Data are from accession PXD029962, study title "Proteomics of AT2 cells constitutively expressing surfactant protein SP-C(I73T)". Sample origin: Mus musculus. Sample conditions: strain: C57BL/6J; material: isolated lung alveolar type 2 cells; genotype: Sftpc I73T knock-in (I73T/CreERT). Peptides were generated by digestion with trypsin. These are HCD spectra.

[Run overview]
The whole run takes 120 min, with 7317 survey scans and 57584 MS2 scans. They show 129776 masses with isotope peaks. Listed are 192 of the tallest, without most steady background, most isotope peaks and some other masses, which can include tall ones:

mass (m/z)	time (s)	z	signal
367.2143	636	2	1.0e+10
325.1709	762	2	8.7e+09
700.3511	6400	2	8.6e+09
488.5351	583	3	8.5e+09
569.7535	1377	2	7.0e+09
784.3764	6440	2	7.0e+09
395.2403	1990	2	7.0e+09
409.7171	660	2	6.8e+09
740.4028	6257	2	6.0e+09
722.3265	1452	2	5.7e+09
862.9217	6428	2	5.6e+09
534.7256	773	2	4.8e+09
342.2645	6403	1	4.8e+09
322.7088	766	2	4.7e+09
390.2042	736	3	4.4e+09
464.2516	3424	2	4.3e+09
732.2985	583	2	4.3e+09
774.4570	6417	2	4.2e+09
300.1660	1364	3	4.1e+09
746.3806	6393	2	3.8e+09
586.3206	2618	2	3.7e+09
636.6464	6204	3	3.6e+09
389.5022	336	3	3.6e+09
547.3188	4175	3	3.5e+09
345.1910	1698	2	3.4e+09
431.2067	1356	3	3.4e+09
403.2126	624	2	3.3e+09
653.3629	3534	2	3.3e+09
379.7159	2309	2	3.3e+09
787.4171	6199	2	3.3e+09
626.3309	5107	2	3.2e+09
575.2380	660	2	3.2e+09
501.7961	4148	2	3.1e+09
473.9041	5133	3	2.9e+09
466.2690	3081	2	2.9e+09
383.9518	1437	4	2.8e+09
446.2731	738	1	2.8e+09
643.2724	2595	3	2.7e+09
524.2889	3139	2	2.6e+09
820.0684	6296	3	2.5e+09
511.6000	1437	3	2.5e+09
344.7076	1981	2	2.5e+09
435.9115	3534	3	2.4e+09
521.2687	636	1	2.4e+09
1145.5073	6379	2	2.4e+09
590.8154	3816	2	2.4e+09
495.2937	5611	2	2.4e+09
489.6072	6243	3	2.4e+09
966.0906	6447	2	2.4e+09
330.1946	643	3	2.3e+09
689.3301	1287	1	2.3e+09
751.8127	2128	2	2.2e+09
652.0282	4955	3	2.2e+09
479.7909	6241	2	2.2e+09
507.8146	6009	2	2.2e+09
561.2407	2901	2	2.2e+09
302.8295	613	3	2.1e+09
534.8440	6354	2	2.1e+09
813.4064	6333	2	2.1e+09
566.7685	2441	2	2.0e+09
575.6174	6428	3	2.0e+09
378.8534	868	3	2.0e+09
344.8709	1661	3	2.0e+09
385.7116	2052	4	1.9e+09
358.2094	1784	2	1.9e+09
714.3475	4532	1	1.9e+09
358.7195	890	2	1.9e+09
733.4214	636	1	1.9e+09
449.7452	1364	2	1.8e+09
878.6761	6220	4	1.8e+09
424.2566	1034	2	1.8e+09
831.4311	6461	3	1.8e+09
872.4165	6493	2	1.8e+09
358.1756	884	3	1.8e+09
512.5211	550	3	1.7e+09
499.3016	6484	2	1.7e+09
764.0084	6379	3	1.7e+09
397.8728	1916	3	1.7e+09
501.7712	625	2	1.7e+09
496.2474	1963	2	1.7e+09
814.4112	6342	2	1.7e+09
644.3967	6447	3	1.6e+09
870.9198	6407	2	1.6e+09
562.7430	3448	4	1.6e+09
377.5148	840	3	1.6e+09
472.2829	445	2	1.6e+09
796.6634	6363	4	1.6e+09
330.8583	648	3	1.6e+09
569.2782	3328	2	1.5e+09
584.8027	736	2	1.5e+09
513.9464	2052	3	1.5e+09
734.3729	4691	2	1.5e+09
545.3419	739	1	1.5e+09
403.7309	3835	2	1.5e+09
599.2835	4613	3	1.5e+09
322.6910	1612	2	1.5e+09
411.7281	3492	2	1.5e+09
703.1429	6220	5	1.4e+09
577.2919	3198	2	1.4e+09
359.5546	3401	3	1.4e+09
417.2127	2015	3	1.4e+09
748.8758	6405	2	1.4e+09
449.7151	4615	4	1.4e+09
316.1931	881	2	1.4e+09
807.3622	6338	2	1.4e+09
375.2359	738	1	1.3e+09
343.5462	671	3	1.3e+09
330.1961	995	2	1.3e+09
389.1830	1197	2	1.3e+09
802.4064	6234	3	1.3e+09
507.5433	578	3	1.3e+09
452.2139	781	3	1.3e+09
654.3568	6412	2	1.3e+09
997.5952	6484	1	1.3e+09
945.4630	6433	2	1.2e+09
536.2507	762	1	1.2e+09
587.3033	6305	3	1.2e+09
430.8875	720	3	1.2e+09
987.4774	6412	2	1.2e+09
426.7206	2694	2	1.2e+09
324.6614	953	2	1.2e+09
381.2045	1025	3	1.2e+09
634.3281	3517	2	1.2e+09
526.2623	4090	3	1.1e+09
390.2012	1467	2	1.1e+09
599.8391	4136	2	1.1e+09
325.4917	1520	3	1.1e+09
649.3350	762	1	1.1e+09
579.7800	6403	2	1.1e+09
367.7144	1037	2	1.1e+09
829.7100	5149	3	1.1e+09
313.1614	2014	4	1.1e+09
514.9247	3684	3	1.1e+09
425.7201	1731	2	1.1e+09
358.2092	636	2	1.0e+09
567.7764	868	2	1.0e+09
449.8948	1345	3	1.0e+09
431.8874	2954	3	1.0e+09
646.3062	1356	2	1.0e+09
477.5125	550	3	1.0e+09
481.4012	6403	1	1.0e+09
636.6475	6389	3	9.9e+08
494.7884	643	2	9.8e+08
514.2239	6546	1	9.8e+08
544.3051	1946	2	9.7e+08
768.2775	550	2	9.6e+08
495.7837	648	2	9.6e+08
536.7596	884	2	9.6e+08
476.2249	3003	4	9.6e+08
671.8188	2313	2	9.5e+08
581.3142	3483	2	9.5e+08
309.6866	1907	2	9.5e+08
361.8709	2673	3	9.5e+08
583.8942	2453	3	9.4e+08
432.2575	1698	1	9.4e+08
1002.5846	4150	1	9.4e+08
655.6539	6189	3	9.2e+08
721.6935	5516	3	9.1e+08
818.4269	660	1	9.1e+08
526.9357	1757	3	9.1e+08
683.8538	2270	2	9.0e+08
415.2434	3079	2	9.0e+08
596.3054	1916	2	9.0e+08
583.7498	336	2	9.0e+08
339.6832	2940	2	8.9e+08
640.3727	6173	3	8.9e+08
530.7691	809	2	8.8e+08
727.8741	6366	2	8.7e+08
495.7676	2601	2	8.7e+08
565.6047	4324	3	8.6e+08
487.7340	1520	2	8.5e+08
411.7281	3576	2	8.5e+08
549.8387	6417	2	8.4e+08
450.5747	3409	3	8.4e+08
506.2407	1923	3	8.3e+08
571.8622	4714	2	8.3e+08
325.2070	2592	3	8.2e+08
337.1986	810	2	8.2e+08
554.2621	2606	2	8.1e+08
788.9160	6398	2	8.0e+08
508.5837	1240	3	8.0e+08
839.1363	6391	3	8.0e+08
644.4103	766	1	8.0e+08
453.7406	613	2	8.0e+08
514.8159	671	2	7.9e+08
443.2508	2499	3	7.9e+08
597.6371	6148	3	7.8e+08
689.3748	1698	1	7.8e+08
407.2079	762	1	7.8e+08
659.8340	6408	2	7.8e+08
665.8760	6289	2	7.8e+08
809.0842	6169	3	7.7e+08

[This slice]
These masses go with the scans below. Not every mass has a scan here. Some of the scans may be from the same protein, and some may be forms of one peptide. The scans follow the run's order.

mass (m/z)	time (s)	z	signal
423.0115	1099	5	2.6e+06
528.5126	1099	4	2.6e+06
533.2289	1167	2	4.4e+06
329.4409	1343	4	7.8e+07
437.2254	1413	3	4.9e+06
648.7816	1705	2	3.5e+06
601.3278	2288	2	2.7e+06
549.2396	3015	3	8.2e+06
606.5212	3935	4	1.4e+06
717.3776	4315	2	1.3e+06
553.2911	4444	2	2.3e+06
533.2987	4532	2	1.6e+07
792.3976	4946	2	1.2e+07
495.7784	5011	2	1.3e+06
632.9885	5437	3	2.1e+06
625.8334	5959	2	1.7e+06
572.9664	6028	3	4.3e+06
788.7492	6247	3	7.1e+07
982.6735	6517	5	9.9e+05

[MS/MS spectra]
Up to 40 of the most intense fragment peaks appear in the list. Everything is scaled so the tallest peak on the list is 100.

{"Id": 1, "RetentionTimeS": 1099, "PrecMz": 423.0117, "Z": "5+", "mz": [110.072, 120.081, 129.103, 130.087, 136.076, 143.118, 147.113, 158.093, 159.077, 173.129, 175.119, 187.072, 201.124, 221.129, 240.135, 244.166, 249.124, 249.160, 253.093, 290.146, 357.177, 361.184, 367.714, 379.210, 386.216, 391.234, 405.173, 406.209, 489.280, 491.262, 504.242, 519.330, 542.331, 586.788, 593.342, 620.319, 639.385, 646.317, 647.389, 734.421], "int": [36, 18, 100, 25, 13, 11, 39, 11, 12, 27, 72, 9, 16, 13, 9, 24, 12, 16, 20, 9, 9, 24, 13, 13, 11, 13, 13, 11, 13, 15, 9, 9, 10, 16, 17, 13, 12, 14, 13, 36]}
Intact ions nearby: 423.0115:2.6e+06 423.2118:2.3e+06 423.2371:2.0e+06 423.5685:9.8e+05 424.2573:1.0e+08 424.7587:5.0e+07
Peak assignments: 175.12 = y1, 110.07 = H immonium, 361.18 = y3, 646.32 = b13^2, 620.32 = y5, 489.28 = y4, 158.09 = y1-NH3
Leading candidate: VKAEVAAGDHPTDAEMKGER
Confidence: 90%
From: Peptidyl-prolyl cis-trans isomerase FKBP4 (Fkbp4, P30416)

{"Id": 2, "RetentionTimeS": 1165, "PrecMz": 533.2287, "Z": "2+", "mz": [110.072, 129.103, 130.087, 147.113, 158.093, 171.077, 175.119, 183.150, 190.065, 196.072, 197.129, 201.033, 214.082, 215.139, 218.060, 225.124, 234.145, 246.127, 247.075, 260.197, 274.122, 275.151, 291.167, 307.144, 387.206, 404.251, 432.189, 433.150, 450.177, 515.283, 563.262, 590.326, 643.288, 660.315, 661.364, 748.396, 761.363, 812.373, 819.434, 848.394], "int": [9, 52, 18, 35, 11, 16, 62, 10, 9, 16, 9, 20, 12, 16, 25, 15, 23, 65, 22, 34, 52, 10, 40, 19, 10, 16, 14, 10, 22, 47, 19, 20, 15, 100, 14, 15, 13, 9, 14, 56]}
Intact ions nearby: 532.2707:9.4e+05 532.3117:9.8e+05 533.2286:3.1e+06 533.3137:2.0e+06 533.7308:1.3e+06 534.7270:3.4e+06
Peak assignments: 660.32 = y5, 175.12 = y1, 848.39 = y7, 218.06 = b2, 450.18 = y3, 563.26 = y4, 643.29 = y5-NH3, 761.36 = y6, 158.09 = y1-NH3, 433.15 = y3-NH3, 190.07 = a2
Leading candidate: GC(+57.02)STPLC(+57.02)DR
Confidence: 99%
From: Fatty acid CoA ligase Acsl3 (Acsl3, Q9CZW4)
Apparently also in the isolation window: MDASASAASVR, charge 2, m/z 533.26; its peaks: 247.08 = b2, 590.33 = y6, 661.36 = y7, 748.40 = y8, 819.43 = y9

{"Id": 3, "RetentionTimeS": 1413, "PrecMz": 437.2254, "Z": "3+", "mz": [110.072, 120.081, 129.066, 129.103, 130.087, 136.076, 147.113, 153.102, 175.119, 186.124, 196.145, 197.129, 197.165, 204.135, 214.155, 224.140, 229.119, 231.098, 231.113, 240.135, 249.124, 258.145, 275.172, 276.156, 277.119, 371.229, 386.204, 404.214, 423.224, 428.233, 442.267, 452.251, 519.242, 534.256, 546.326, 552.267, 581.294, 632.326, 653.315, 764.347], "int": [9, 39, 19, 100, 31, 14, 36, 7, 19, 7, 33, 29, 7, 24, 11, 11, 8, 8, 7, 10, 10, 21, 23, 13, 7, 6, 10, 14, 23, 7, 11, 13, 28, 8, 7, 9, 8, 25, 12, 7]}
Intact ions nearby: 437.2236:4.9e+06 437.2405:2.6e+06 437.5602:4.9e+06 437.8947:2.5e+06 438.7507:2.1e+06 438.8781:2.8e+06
Peak assignments: 129.10 = y1-H2O, 120.08 = F immonium, 147.11 = y1, 130.09 = y1-NH3, 423.22 = y3, 258.15 = y2-H2O, 276.16 = y2, 653.32 = y5, 442.27 = b4, 552.27 = y4, 534.26 = y4-H2O, 764.35 = y6-NH3, 371.23 = b3
Leading candidate: KIEASQTEFEK
Confidence: 90%
From: Protein transport protein Sec31A (Sec31a, Q3UPL0)

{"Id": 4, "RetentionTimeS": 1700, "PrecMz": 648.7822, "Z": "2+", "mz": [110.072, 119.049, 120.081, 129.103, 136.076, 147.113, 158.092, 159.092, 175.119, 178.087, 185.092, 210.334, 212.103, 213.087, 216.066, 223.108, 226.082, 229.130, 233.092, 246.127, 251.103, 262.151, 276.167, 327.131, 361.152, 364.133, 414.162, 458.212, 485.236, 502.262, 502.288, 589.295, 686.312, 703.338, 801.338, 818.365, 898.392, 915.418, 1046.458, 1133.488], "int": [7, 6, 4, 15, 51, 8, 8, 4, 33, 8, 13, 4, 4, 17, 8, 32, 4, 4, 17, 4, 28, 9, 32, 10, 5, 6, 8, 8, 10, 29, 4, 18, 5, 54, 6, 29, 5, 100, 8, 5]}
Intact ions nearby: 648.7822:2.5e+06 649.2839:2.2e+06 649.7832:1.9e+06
Peak assignments: 915.42 = y8, 703.34 = y6, 136.08 = Y immonium, 175.12 = y1, 276.17 = y2, 223.11 = a2, 502.26 = y4, 818.37 = y7, 251.10 = b2, 589.30 = y5, 233.09 = b2-H2O, 213.09 = int PD, 185.09 = int SP, 327.13 = int PDN, 485.24 = y4-NH3, 458.21 = y8^2, 1046.46 = y9, 414.16 = int PDNS, 158.09 = y1-NH3, 364.13 = b3-H2O, 801.34 = y7-NH3, 1133.49 = y10, 686.31 = y6-NH3, 898.39 = y8-NH3
Leading candidate: YSMPDNSPETR
Confidence: 99%
From: Tensin-1 (Tns1, E9Q0S6)

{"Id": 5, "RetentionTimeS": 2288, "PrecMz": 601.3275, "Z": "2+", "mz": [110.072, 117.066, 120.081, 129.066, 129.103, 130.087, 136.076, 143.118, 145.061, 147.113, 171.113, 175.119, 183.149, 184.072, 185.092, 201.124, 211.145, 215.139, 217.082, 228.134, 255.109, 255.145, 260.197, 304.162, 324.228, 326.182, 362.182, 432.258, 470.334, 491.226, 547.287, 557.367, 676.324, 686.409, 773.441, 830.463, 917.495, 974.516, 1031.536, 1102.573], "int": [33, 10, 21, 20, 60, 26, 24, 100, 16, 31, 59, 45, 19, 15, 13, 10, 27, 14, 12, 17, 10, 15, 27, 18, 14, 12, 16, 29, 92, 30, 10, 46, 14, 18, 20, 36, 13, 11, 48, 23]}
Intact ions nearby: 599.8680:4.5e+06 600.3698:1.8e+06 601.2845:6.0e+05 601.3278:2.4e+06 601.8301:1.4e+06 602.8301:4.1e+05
Peak assignments: 143.12 = a2, 470.33 = y4, 129.10 = y1-H2O, 171.11 = b2, 1031.54 = y11, 557.37 = y5, 830.46 = y8, 147.11 = y1, 260.20 = y2, 211.15 = int PL, 130.09 = y1-NH3, 1102.57 = y12, 129.07 = int AG, 773.44 = y7, 183.15 = int PL-CO, 686.41 = y6, 228.13 = b3, 145.06 = int GS, 324.23 = int PLL, 917.50 = y9, 185.09 = int SP, 217.08 = int SE, 974.52 = y10, 117.07 = int GS-CO
Leading candidate: VAGGSGSESPLLK
Confidence: 99%
From: Phosphatidylserine synthase 2 (Ptdss2, Q9Z1X2)

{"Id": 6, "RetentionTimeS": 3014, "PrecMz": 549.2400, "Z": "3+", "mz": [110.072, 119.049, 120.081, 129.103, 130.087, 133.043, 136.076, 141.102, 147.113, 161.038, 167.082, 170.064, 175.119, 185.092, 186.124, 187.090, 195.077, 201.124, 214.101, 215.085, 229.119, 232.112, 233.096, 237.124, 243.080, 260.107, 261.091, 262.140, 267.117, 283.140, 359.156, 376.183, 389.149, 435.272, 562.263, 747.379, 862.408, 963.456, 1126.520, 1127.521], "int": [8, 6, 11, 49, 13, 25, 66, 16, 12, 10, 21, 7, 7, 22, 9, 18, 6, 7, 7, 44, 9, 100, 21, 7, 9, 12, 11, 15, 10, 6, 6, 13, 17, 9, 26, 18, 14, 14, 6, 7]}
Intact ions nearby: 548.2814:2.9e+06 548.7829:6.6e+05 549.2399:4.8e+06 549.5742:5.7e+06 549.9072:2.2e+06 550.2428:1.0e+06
Peak assignments: 232.11 = a2, 136.08 = Y immonium, 129.10 = y1-H2O, 562.26 = y4, 133.04 = a1, 233.10 = int EM-CO, 747.38 = y6, 389.15 = b3, 262.14 = y2, 963.46 = y8, 862.41 = y7, 376.18 = y3, 130.09 = y1-NH3, 147.11 = y1, 260.11 = b2, 261.09 = int EM, 229.12 = int VE, 243.08 = int EM-H2O, 186.12 = int GK, 201.12 = int VE-CO, 1127.52 = y9+i, 1126.52 = y9, 359.16 = y3-NH3
Leading candidate: C(+57.02)VEMYTDGKWNDK
Confidence: 99%
From: Pulmonary surfactant-associated protein A (Sftpa1, P35242)

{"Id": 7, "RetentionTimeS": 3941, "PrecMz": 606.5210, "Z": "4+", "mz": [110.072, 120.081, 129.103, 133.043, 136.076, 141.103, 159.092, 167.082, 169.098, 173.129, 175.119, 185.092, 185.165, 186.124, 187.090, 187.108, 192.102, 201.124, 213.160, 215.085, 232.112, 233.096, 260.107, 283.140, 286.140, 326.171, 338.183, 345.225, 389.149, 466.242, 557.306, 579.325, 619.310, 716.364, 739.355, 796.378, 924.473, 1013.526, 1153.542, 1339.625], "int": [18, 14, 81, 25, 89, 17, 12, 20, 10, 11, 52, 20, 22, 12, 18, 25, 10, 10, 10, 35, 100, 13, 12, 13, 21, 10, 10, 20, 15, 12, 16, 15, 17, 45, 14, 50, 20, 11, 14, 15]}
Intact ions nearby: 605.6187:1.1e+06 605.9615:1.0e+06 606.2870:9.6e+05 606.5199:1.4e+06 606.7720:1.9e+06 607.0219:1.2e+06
Relative to scan 6, the neutral mass is about 777.36 Da heavier. Shared peaks include scan 6's b2 and b3. Moved by the same mass: scan 6's y1 to 924.47 (y7 here), y3 to 1153.54 (y9 here), y4 to 1339.63 (y10 here).
Peak assignments: 232.11 = a2, 136.08 = Y immonium, 175.12 = y1, 796.38 = y6, 133.04 = a1, 924.47 = y7, 389.15 = b3, 579.33 = y4, 1339.63 = y10, 1153.54 = y9, 739.36 = y5, 260.11 = b2, 186.12 = int GK, 466.24 = y3, 159.09 = W immonium, 338.18 = y2
Leading candidate: C(+57.02)VEMYTDGKWNDKGC(+57.02)LQYR
Confidence: 99%
From: Pulmonary surfactant-associated protein A (Sftpa1, P35242)

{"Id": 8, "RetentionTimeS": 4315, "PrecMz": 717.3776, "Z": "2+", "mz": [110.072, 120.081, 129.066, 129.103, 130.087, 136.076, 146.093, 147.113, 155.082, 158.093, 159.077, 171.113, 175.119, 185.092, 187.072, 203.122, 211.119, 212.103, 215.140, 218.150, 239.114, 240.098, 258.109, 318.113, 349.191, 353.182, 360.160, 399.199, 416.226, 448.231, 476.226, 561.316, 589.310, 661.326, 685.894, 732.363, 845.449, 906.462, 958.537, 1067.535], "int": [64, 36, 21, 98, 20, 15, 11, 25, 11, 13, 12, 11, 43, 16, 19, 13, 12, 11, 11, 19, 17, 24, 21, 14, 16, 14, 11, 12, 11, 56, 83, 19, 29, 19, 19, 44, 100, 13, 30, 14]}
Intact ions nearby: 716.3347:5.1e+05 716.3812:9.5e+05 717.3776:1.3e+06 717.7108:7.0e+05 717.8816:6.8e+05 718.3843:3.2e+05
Peak assignments: 845.45 = y9, 476.23 = b4, 110.07 = H immonium, 448.23 = a4, 732.36 = y8, 175.12 = y1, 958.54 = y10, 589.31 = b5, 661.33 = y7, 561.32 = a5, 185.09 = int SP, 158.09 = y1-NH3, 159.08 = int AS, 399.20 = y4-NH3, 416.23 = y4
Leading candidate: QVQ(-17.03)HILASASPSGR
Confidence: 25%
Other candidates: Q(-17.03)VQHILASASPSGR - 15%; none of these - 60%
From: Protein transport protein Sec31A (Sec31a, Q3UPL0), if the peptide is right

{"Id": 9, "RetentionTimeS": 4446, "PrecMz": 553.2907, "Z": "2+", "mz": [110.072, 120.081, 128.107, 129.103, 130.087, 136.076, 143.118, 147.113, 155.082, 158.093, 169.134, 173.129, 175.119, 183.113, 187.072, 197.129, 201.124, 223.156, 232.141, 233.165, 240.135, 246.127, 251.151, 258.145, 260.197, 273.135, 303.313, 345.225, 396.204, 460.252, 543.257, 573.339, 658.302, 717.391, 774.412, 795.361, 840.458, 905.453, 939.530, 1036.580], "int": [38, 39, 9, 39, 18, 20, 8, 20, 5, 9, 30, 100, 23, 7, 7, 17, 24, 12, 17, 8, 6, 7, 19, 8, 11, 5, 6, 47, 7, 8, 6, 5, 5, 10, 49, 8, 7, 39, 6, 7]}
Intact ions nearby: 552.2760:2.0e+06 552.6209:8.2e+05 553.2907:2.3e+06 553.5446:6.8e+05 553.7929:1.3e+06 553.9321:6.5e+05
Peak assignments: 173.13 = a2, 774.41 = y8, 345.23 = y3, 905.45 = y9, 201.12 = b2, 175.12 = y1, 717.39 = y7, 158.09 = y1-NH3, 460.25 = y4, 258.15 = int GSI, 183.11 = b2-H2O, 240.14 = int GSI-H2O, 573.34 = y5
Leading candidate: SIMGGSIDGLR
Confidence: 99%
From: Protein transport protein Sec31A (Sec31a, Q3UPL0)

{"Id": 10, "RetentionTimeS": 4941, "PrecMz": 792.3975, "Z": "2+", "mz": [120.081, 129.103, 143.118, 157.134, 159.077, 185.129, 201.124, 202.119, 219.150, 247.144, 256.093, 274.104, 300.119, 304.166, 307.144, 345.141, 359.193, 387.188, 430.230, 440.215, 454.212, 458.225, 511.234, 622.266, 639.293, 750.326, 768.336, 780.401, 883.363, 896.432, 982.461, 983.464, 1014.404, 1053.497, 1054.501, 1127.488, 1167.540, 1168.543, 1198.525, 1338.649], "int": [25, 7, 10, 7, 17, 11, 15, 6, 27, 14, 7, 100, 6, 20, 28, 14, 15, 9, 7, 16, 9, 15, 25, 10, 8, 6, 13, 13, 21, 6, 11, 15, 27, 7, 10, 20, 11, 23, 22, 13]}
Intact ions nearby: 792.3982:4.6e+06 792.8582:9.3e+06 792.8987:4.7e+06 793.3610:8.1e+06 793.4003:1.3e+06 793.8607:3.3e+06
Peak assignments: 219.15 = a2, 120.08 = F immonium, 304.17 = b3, 247.14 = b2, 780.40 = y7, 1167.54 = y11, 982.46 = y9, 1053.50 = y10
Leading candidate: FVGINASDINYSAGR
Confidence: 90%
From: Prostaglandin reductase-3 (Ptgr3, Q8BGC4)
Apparently also in the isolation window: TGDIALMDEQGFC(+57.02)K, charge 2, m/z 792.86; its peaks: 159.08 = b2, 274.10 = b3, 307.14 = y2, 387.19 = b4, 454.21 = y3, 458.23 = b5, 511.23 = y4, 639.29 = y5, 768.34 = y6, 883.36 = y7, 1014.40 = y8, 1127.49 = y9, 1198.53 = y10

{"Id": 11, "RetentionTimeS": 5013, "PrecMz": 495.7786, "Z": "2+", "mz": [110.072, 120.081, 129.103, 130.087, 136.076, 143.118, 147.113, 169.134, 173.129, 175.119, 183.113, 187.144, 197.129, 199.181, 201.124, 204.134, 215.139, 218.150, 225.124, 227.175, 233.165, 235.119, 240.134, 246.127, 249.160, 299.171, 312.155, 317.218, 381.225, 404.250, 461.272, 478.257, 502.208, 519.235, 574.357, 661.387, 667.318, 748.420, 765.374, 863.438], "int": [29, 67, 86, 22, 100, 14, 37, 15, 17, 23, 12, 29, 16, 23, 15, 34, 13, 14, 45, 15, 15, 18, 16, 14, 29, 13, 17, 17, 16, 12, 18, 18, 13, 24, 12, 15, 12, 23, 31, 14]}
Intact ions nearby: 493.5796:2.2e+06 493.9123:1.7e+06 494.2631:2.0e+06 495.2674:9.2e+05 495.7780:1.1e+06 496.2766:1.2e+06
Peak assignments: 129.10 = y1-H2O, 225.12 = b2-H2O, 147.11 = y1, 204.13 = y2, 748.42 = y8, 130.09 = y1-NH3, 461.27 = y5, 312.16 = b3-H2O, 317.22 = y3, 661.39 = y7, 215.14 = a2, 574.36 = y6, 404.25 = y4
Leading candidate: (+42.01)-SISSLGSIGK
Confidence: 99%
From: Zinc finger protein 185 (Zfp185, G5E8W8)

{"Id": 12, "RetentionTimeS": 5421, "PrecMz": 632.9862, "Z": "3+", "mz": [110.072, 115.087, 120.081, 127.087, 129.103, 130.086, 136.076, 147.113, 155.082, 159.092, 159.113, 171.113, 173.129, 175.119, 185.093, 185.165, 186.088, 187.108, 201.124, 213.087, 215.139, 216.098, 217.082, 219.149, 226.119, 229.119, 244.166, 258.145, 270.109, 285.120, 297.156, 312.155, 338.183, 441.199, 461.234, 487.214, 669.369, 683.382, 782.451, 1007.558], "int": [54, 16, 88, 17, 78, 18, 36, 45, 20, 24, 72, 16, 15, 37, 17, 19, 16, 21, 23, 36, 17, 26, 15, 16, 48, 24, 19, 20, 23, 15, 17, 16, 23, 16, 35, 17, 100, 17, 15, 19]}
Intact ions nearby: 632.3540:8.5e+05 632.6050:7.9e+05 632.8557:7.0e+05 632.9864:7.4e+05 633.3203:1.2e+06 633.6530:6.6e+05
Peak assignments: 669.37 = y6, 120.08 = F immonium, 175.12 = y1, 216.10 = b2, 1007.56 = y9, 297.16 = int PQA, 441.20 = int PDVE, 312.16 = int PDV, 782.45 = y7, 285.12 = b3-H2O
Leading candidate: SQSFPDVEPQLPQAPTR
Confidence: 90%
From: Tensin-1 (Tns1, E9Q0S6)

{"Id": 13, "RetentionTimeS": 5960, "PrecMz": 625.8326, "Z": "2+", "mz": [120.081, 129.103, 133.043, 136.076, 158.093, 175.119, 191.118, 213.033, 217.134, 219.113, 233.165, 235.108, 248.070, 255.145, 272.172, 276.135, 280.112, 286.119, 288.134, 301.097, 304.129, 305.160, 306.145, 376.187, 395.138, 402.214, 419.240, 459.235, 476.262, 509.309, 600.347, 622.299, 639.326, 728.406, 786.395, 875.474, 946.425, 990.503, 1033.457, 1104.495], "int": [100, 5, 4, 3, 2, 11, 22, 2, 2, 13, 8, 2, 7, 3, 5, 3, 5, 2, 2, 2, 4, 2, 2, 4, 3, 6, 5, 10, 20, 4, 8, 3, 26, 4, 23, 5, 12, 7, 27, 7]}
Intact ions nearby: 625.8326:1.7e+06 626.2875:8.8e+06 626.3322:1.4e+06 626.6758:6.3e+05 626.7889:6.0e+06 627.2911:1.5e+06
Peak assignments: 120.08 = F immonium, 175.12 = y1, 600.35 = y6, 233.17 = a2, 990.50 = y9, 272.17 = y2, 875.47 = y8, 728.41 = y7, 376.19 = b3, 276.14 = int FQ, 255.15 = y2-NH3, 158.09 = y1-NH3
Leading candidate: FLDFQGSAIPR
Confidence: 99%
From: Prostaglandin reductase-3 (Ptgr3, Q8BGC4)

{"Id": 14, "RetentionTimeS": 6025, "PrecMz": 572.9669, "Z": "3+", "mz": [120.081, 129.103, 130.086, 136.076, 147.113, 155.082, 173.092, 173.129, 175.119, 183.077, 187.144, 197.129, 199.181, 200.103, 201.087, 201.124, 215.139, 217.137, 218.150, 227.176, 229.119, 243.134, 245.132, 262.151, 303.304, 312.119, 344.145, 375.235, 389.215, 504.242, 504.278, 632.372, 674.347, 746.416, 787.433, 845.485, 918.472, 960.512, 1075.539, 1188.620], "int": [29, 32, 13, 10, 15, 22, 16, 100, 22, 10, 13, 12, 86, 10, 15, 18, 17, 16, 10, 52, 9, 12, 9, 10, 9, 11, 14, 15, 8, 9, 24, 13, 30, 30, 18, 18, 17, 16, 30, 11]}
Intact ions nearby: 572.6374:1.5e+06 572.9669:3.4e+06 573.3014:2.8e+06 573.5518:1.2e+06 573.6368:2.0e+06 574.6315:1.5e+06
Peak assignments: 173.13 = a2, 746.42 = y6, 1075.54 = y9, 504.28 = y4, 175.12 = y1, 845.49 = y7, 201.12 = b2, 960.51 = y8, 375.24 = y3, 344.15 = int LDD, 632.37 = y5, 1188.62 = y10, 262.15 = y2
Leading candidate: SLQAELDDVNKELSR
Confidence: 99%
From: Occludin (Ocln, Q61146)
Apparently also in the isolation window: LLMLGLDNAGK, charge 2, m/z 572.83; its peaks: 147.11 = y1, 227.18 = b2, 389.22 = y4, 504.24 = y5, 674.35 = y7, 787.43 = y8, 918.47 = y9

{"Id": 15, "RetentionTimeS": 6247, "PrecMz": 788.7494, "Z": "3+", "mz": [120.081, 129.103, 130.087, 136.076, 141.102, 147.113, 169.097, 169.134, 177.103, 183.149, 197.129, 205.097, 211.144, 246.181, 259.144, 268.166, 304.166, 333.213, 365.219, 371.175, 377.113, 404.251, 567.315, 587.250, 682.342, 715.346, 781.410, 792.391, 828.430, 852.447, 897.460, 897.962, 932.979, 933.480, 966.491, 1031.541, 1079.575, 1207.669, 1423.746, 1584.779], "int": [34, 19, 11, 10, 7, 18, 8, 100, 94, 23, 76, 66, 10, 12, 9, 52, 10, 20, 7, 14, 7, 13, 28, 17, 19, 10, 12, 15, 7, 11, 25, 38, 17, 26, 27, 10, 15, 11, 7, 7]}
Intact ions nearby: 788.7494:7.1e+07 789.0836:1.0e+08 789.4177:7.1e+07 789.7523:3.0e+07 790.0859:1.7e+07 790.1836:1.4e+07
Peak assignments: 169.13 = int VP-CO, 177.10 = a2, 197.13 = int VP, 205.10 = b2, 268.17 = int PVA, 897.96 = y16^2+i, 120.08 = F immonium, 567.32 = y5, 966.49 = y9, 933.48 = y17^2+i, 897.46 = y16^2, 183.15 = int PI-CO, 333.21 = y3, 129.10 = y1-H2O, 682.34 = y6, 147.11 = y1, 587.25 = int PIC(+57.02)TD, 932.98 = y17^2, 1079.58 = y10, 792.39 = y14^2, 371.18 = int PIC(+57.02), 404.25 = y4, 246.18 = y2, 781.41 = y7, 130.09 = y1-NH3, 852.45 = y8, 1207.67 = y11, 304.17 = b3, 136.08 = Y immonium, 211.14 = int PI, 715.35 = int PIC(+57.02)TDK, 169.10 = int AP, 377.11 = int C(+57.02)TD, 141.10 = int AP-CO, 1423.75 = y13, 365.22 = int PVAP
Leading candidate: GFVPVAPIC(+57.02)TDKINAVDYASVK
Confidence: 99%
From: Putative protein-lysine deacylase ABHD14B (Abhd14b, Q8VCR7)

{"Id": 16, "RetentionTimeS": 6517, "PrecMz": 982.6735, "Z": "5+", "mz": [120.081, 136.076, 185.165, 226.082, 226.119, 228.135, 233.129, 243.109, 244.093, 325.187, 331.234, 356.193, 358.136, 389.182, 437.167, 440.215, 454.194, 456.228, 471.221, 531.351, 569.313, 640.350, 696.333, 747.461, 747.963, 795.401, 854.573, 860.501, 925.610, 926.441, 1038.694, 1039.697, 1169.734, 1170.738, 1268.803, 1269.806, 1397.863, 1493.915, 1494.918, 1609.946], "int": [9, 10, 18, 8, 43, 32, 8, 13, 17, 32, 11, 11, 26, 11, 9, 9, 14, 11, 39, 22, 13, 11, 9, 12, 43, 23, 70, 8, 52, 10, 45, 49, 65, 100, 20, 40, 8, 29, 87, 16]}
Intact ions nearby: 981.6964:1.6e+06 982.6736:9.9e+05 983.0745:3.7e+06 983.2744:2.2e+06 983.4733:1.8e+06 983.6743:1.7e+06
Peak assignments: nothing assigned
Leading candidate: no reliable match

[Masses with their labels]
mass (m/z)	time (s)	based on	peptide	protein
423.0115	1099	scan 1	VKAEVAAGDHPTDAEMKGER	Fkbp4
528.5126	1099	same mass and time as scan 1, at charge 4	VKAEVAAGDHPTDAEMKGER	Fkbp4
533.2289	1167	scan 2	GC(+57.02)STPLC(+57.02)DR	Acsl3
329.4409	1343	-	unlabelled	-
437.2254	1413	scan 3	KIEASQTEFEK	Sec31a
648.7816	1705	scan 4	YSMPDNSPETR	Tns1
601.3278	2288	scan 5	VAGGSGSESPLLK	Ptdss2
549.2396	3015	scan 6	C(+57.02)VEMYTDGKWNDK	Sftpa1
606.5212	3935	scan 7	C(+57.02)VEMYTDGKWNDKGC(+57.02)LQYR	Sftpa1
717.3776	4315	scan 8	QVQ(-17.03)HILASASPSGR (only a guess)	Sec31a, if the peptide is right
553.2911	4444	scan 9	SIMGGSIDGLR	Sec31a
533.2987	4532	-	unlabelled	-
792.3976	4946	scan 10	FVGINASDINYSAGR	Ptgr3
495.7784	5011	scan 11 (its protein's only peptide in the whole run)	(+42.01)-SISSLGSIGK	Zfp185 (rests on one peptide)
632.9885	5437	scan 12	SQSFPDVEPQLPQAPTR	Tns1
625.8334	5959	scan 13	FLDFQGSAIPR	Ptgr3
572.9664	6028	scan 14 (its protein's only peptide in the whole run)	SLQAELDDVNKELSR	Ocln (rests on one peptide)
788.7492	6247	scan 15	GFVPVAPIC(+57.02)TDKINAVDYASVK	Abhd14b
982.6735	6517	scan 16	unlabelled	-

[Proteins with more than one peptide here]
- Scans 3 and 9: 2 peptides of Protein transport protein Sec31A (Sec31a, Q3UPL0). These scans cover residues 332-342 and 460-470 of its 1230 residues. Scan 8 may belong here too.
- Scans 4 and 12: 2 peptides of Tensin-1 (Tns1, E9Q0S6). These scans cover residues 790-806 and 1593-1603 of its 1888 residues.
- Scans 6 and 7: 2 peptides of Pulmonary surfactant-associated protein A (Sftpa1, P35242). These scans cover residues 224-242 of its 248 residues.
- Scans 10 and 13: 2 peptides of Prostaglandin reductase-3 (Ptgr3, Q8BGC4). These scans cover residues 21-31 and 71-85 of its 377 residues.